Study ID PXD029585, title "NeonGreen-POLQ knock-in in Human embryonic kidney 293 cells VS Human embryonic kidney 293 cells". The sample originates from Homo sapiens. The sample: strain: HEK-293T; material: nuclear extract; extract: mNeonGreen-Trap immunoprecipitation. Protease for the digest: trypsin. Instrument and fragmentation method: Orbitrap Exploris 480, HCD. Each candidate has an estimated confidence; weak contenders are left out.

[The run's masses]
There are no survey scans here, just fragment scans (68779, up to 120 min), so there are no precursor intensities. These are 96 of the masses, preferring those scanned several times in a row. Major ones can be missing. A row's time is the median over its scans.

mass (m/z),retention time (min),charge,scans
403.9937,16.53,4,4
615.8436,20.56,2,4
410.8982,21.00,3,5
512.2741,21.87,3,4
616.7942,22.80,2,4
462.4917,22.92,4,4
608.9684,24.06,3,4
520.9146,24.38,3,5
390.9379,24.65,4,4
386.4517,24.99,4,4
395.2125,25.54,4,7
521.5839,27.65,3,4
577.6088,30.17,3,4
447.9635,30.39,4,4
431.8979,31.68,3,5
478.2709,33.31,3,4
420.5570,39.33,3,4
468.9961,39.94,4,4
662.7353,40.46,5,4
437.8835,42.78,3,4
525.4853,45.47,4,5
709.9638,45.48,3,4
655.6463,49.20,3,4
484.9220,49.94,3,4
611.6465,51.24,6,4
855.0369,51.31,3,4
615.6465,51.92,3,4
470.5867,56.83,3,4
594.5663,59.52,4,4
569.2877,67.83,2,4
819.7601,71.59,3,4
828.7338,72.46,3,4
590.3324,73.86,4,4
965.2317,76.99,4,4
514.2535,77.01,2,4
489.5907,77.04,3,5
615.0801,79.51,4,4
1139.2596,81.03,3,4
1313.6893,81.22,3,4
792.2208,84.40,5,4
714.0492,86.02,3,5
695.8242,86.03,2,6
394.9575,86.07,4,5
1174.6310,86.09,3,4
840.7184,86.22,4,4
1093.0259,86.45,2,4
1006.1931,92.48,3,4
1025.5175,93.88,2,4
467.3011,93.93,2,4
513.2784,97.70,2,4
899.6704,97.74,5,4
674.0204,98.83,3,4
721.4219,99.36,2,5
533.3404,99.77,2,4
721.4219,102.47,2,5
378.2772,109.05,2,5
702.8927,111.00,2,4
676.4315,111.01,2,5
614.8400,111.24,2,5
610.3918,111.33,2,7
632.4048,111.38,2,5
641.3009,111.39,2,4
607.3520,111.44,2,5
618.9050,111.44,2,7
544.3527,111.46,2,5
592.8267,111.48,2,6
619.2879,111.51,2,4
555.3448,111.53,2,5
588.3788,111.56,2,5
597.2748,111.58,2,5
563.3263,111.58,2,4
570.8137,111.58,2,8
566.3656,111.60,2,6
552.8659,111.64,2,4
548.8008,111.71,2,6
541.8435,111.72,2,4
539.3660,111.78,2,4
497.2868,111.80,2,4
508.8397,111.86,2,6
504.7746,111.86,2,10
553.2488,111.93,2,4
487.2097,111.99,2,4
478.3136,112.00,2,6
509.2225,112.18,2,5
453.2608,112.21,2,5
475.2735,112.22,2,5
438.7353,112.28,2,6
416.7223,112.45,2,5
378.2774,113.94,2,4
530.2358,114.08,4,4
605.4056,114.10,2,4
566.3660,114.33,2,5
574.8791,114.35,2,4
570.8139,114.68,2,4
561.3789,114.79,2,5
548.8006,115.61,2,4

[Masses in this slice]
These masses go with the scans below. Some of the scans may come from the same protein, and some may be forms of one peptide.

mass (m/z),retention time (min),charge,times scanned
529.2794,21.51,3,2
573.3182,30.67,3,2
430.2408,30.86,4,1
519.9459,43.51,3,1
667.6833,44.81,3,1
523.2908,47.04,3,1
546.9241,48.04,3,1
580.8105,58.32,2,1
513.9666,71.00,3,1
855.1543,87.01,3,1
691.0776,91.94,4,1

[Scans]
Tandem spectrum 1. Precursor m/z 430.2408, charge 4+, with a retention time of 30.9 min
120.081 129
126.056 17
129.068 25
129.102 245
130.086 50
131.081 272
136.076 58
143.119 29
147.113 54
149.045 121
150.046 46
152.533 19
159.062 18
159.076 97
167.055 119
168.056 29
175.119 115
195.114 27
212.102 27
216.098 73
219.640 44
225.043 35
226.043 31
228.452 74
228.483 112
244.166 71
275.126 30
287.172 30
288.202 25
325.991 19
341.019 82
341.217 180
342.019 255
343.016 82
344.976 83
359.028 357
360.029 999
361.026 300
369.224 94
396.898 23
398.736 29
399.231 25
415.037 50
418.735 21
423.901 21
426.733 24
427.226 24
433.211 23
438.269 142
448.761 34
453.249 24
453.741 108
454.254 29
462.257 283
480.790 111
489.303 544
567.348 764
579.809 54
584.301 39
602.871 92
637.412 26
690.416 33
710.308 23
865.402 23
Peak annotations: [(147.113, "y1"), (244.166, "y2"), (341.217, "y3"), (438.269, "y4"), (219.640, "y4^2"), (399.231, "b3"), (426.733, "b7^2"), (462.257, "b8^2"), (584.301, "b10^2"), (129.102, "y1-H2O"), (130.086, "y1-NH3"), (453.249, "b8-H2O^2"), (453.741, "b8-NH3^2")]
Rank 1: ERLKNPNAPM(+15.99)LPPPK
Estimated confidence: 90%

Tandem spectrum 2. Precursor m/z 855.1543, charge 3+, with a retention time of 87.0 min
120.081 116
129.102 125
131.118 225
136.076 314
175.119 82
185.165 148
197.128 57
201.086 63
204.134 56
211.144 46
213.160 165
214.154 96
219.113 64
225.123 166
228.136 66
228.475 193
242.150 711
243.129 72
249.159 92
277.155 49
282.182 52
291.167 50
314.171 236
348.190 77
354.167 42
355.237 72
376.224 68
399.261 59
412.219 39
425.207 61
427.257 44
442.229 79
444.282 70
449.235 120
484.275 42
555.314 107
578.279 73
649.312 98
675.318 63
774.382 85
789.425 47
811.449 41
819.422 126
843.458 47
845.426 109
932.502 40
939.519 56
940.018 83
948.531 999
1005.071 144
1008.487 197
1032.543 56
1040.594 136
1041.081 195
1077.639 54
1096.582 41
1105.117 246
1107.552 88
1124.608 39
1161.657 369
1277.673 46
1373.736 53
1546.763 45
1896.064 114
Peak annotations: [(204.134, "y2"), (291.167, "y3"), (348.190, "y4"), (449.235, "y5"), (225.123, "y5^2"), (578.279, "y6"), (649.312, "y7"), (819.422, "y9"), (932.502, "y10"), (1373.736, "y14"), (843.458, "y17^2"), (1896.064, "y19"), (948.531, "y19^2"), (1005.071, "y20^2"), (1040.594, "y21^2"), (1105.117, "y22^2"), (1161.657, "y23^2"), (242.150, "b2"), (355.237, "b3"), (484.275, "b4"), (555.314, "b5"), (129.102, "y1-H2O"), (939.519, "y19-H2O^2"), (940.018, "y19-NH3^2"), (214.154, "a2"), (201.086, "int(EA)"), (211.144, "int(IP)"), (282.182, "int(AIP)"), (314.171, "int(IEA)"), (427.257, "int(IEAI)"), (442.229, "int(QIEA)")]
Rank 1: IQIEAIPLALQGRDIIGLAETGSGK
Estimated confidence: 99%

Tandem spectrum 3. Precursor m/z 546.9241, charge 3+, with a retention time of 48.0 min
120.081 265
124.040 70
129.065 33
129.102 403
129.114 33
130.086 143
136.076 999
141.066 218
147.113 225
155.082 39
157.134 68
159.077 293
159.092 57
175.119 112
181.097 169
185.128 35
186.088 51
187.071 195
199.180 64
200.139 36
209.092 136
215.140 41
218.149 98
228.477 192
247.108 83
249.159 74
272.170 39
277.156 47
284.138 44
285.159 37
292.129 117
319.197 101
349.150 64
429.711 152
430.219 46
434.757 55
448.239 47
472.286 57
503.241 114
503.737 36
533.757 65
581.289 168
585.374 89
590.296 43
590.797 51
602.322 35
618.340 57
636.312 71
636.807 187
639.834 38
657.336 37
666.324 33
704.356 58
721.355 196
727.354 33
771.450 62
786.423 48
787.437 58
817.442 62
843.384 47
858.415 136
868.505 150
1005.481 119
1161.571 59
Peak annotations: [(147.113, "y1"), (218.149, "y2"), (319.197, "y3"), (448.239, "y4"), (618.340, "y6"), (721.355, "y7"), (858.415, "y8"), (429.711, "y8^2"), (1005.481, "y9"), (503.241, "y9^2"), (1161.571, "y11"), (581.289, "y11^2"), (187.071, "b2"), (129.102, "y1-H2O"), (130.086, "y1-NH3"), (200.139, "y2-H2O"), (636.312, "y12-H2O^2"), (636.807, "y12-NH3^2"), (159.077, "a2"), (186.088, "int(QG)"), (292.129, "int(YQ)"), (349.150, "int(YQG)"), (120.081, "imm F"), (136.076, "imm Y")]
Rank 1: GEYQGVFHCAVETAK
Estimated confidence: 99%

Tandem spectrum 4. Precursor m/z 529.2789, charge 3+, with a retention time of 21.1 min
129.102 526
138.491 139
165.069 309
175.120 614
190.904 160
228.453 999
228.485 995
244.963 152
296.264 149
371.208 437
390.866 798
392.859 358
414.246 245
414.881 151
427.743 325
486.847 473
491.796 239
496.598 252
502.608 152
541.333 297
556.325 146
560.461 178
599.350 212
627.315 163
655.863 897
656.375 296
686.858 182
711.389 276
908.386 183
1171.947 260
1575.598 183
Peak annotations: [(175.120, "y1"), (371.208, "y6^2"), (427.743, "y7^2"), (491.796, "y8^2"), (541.333, "y9^2"), (655.863, "y11^2"), (711.389, "y12-NH3^2")]
Rank 1: M(+15.99)QNDVKLPQGQRR
Estimated confidence: 99%

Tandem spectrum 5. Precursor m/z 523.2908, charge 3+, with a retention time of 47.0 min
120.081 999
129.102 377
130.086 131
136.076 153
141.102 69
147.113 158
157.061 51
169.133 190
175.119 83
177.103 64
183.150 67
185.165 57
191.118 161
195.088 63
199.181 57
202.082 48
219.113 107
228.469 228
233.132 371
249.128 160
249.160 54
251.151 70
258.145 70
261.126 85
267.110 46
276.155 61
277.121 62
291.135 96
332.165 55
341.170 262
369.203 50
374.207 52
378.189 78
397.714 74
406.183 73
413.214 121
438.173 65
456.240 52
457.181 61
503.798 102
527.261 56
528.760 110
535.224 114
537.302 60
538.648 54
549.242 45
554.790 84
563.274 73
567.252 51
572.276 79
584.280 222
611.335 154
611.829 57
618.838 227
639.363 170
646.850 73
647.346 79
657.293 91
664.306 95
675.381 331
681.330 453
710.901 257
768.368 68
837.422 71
Peak annotations: [(147.113, "y1"), (537.302, "y9^2"), (618.838, "y10^2"), (675.381, "y11^2"), (710.901, "y12^2"), (219.113, "b2"), (129.102, "y1-H2O"), (130.086, "y1-NH3"), (191.118, "a2"), (120.081, "imm F"), (136.076, "imm Y")]
Rank 1: FAIYETVRDRVAK
Estimated confidence: 90%

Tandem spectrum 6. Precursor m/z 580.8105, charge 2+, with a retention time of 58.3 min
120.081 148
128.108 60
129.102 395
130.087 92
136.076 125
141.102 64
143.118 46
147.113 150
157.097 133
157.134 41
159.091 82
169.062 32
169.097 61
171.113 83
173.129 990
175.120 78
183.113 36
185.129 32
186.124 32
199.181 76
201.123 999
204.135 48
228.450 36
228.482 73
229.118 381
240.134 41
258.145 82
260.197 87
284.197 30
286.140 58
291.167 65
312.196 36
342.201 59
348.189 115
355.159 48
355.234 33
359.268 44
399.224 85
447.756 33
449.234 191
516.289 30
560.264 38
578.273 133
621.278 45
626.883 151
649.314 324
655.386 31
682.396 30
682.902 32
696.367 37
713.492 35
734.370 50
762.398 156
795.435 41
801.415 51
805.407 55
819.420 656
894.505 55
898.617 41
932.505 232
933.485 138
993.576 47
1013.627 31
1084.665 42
Relative to scan 2, this peptide measures about 1402.83 Da lighter. Shared peaks include that scan's y2, y3, y4, y5, y6, y7, y9 and y10.
Peak annotations: [(147.113, "y1"), (204.135, "y2"), (291.167, "y3"), (348.189, "y4"), (449.234, "y5"), (578.273, "y6"), (649.314, "y7"), (762.398, "y8"), (819.420, "y9"), (932.505, "y10"), (229.118, "b2"), (342.201, "b3"), (399.224, "b4"), (129.102, "y1-H2O"), (130.087, "y1-NH3"), (186.124, "y2-H2O"), (560.264, "y6-H2O"), (801.415, "y9-H2O"), (795.435, "b8-H2O"), (201.123, "a2"), (143.118, "int(IG-CO)"), (157.134, "int(LA-CO)"), (171.113, "int(IG)"), (185.129, "int(LA)"), (284.197, "int(IIG)"), (355.234, "int(IGLA)")]
Rank 1: DIIGLAETGSGK
Estimated confidence: 99%

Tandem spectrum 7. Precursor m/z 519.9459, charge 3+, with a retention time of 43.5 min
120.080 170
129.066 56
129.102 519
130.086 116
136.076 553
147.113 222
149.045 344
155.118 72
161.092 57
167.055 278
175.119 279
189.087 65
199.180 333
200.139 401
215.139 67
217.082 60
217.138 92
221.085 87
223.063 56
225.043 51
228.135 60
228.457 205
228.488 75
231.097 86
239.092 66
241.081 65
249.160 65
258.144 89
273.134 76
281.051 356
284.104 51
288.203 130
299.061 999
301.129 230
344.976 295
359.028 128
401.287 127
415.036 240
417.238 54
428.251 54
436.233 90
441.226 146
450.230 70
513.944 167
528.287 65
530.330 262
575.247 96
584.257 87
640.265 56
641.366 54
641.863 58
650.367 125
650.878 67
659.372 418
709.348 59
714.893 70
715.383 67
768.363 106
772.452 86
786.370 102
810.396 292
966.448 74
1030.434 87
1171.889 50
Peak annotations: [(175.119, "y1"), (288.203, "y2"), (401.287, "y3"), (530.330, "y4"), (659.372, "y5"), (772.452, "y6"), (650.367, "y10^2"), (714.893, "y11^2"), (786.370, "b6"), (450.230, "b7^2"), (641.366, "y5-H2O"), (641.863, "y10-NH3^2"), (241.081, "b2-H2O"), (640.265, "b5-H2O"), (768.363, "b6-H2O"), (441.226, "b7-H2O^2"), (231.097, "a2"), (513.944, "parent-H2O^3"), (528.287, "int(QRDK)")]
Rank 1: EEQRDKLEEILR
Estimated confidence: 99%

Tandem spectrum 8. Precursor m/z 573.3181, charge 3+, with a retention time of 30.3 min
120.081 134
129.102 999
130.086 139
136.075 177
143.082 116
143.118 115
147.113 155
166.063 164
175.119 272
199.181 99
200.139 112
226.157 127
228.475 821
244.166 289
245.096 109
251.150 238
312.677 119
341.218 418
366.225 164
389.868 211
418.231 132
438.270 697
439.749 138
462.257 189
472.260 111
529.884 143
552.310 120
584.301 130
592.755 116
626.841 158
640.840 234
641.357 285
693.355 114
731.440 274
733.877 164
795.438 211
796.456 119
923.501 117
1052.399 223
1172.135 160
The same neutral mass as scan 1, in a different charge state. Recurring here: scan 1's b8^2, b10^2, y1, y2, y3 and y4.
Peak annotations: [(147.113, "y1"), (244.166, "y2"), (341.218, "y3"), (438.270, "y4"), (795.438, "y7"), (923.501, "b8"), (462.257, "b8^2"), (584.301, "b10^2"), (640.840, "b11^2"), (129.102, "y1-H2O"), (130.086, "y1-NH3"), (226.157, "y2-H2O"), (731.440, "y7-CH4SO"), (312.677, "b5-NH3^2"), (418.231, "b7-NH3^2")]
Rank 1: ERLKNPNAPM(+15.99)LPPPK
Estimated confidence: 90%

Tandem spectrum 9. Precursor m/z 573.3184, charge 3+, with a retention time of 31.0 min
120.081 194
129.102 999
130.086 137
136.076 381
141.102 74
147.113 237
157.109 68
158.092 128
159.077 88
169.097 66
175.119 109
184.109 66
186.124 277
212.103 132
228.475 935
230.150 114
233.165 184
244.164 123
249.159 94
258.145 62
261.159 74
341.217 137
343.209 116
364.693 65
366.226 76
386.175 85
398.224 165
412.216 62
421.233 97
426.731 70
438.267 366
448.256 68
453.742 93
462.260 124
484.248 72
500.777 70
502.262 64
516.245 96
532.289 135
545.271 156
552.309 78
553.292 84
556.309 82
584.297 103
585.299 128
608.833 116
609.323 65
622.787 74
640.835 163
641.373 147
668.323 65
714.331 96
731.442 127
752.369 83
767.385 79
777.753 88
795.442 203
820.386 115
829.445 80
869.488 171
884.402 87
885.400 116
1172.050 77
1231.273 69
The same neutral mass as scan 1, at another charge and at about the same time. Recurring here: that scan's b7^2, b8^2, b10^2, y1, y2, y3 and y4.
Peak annotations: [(147.113, "y1"), (244.164, "y2"), (341.217, "y3"), (438.267, "y4"), (795.442, "y7"), (398.224, "y7^2"), (641.373, "b5"), (426.731, "b7^2"), (462.260, "b8^2"), (584.297, "b10^2"), (640.835, "b11^2"), (129.102, "y1-H2O"), (130.086, "y1-NH3"), (731.442, "y7-CH4SO"), (366.226, "y7-CH4SO^2"), (453.742, "b8-NH3^2"), (502.262, "b9-NH3^2")]
Rank 1: ERLKNPNAPM(+15.99)LPPPK
Estimated confidence: 99%

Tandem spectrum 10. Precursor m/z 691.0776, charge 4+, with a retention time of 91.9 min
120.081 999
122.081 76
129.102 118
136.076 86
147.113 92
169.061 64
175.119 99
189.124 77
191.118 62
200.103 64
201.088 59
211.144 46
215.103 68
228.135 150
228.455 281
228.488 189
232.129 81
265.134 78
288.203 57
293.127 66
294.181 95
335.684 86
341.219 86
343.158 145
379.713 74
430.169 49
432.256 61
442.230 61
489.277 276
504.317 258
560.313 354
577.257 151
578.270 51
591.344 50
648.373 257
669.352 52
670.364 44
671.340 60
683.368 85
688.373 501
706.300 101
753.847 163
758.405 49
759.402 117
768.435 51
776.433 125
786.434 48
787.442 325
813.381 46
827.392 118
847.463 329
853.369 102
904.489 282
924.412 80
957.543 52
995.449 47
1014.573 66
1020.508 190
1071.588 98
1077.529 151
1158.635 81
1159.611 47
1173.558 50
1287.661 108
Peak annotations: [(147.113, "y1"), (577.257, "y6"), (706.300, "y7"), (853.369, "y8"), (924.412, "y9"), (995.449, "y10"), (753.847, "b13^2"), (827.392, "b14^2"), (129.102, "y1-H2O"), (120.081, "imm F"), (136.076, "imm Y")]
Rank 1: KEDEKAAAEIYEEFLAAFEGSDGNK
Estimated confidence: 90%

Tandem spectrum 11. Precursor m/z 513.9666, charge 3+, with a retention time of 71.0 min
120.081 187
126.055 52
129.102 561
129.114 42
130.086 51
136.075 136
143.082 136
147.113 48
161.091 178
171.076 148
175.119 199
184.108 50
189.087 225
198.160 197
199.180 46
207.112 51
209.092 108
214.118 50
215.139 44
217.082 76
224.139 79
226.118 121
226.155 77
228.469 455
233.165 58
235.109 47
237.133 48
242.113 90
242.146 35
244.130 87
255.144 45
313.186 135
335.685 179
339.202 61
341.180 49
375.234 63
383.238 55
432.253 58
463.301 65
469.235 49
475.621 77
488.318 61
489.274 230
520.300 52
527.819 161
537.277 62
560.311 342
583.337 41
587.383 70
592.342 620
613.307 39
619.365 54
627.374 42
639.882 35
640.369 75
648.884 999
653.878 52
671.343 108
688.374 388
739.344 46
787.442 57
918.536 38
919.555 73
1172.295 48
Peak annotations: [(175.119, "y1"), (463.301, "y8^2"), (527.819, "y9^2"), (592.342, "y10^2"), (648.884, "y11^2"), (475.621, "y12^3"), (244.130, "b2"), (255.144, "y2-NH3"), (583.337, "y10-H2O^2"), (639.882, "y11-H2O^2"), (640.369, "y11-NH3^2"), (226.118, "b2-H2O"), (339.202, "b3-H2O"), (469.235, "b4-NH3"), (129.114, "imm R")]
Rank 1: DKLEEILRGLTPR
Estimated confidence: 90%

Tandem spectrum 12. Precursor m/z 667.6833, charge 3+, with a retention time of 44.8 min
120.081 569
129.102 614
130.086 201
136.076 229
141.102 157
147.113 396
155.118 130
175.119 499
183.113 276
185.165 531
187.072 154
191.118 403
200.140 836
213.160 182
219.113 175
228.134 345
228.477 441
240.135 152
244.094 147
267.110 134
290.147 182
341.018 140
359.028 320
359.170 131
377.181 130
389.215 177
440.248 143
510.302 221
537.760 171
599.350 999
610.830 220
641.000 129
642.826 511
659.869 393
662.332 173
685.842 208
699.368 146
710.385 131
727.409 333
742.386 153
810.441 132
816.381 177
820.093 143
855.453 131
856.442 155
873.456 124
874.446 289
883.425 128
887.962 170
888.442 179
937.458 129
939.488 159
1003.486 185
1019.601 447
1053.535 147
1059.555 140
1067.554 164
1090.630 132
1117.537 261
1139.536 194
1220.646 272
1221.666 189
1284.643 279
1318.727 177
Peak annotations: [(175.119, "y1"), (937.458, "y8"), (537.760, "y9^2"), (1284.643, "y11"), (642.826, "y11^2"), (699.368, "y12^2"), (228.134, "b2"), (873.456, "y8-CH4SO"), (1220.646, "y11-CH4SO"), (610.830, "y11-CH4SO^2"), (200.140, "a2"), (377.181, "int(GFTA)"), (120.081, "imm F")]
Rank 1: NLGFTAIPLHGQM(+15.99)SQSKR
Estimated confidence: 90%

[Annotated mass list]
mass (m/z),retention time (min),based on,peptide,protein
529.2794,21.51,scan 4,M(+15.99)QNDVKLPQGQRR,SLC25A10
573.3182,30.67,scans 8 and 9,ERLKNPNAPM(+15.99)LPPPK,U2SURP
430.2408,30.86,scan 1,ERLKNPNAPM(+15.99)LPPPK,U2SURP
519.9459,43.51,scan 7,EEQRDKLEEILR,U2SURP
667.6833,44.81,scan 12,NLGFTAIPLHGQM(+15.99)SQSKR,DDX47
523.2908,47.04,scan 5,FAIYETVRDRVAK,SLC25A10
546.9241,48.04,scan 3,GEYQGVFHCAVETAK,SLC25A10
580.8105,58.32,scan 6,DIIGLAETGSGK,DDX47
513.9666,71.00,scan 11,DKLEEILRGLTPR,U2SURP
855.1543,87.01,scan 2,IQIEAIPLALQGRDIIGLAETGSGK,DDX47
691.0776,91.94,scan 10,KEDEKAAAEIYEEFLAAFEGSDGNK,U2SURP

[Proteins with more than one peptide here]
- Scans 1, 7, 8, 9, 10 and 11: 4 peptides of U2 snRNP-associated SURP motif-containing protein (U2SURP, O15042). These scans cover residues 107-131, 389-403 and 536-552 of its 1029 residues.
- Scans 2, 6 and 12: 3 peptides of Probable ATP-dependent RNA helicase DDX47 (DDX47, Q9H0S4). These scans cover residues 50-74 and 285-302 of its 455 residues.
- Scans 3, 4 and 5: 3 peptides of Mitochondrial dicarboxylate carrier (SLC25A10, Q9UBX3). These scans cover residues 79-91, 127-139 and 232-246 of its 287 residues.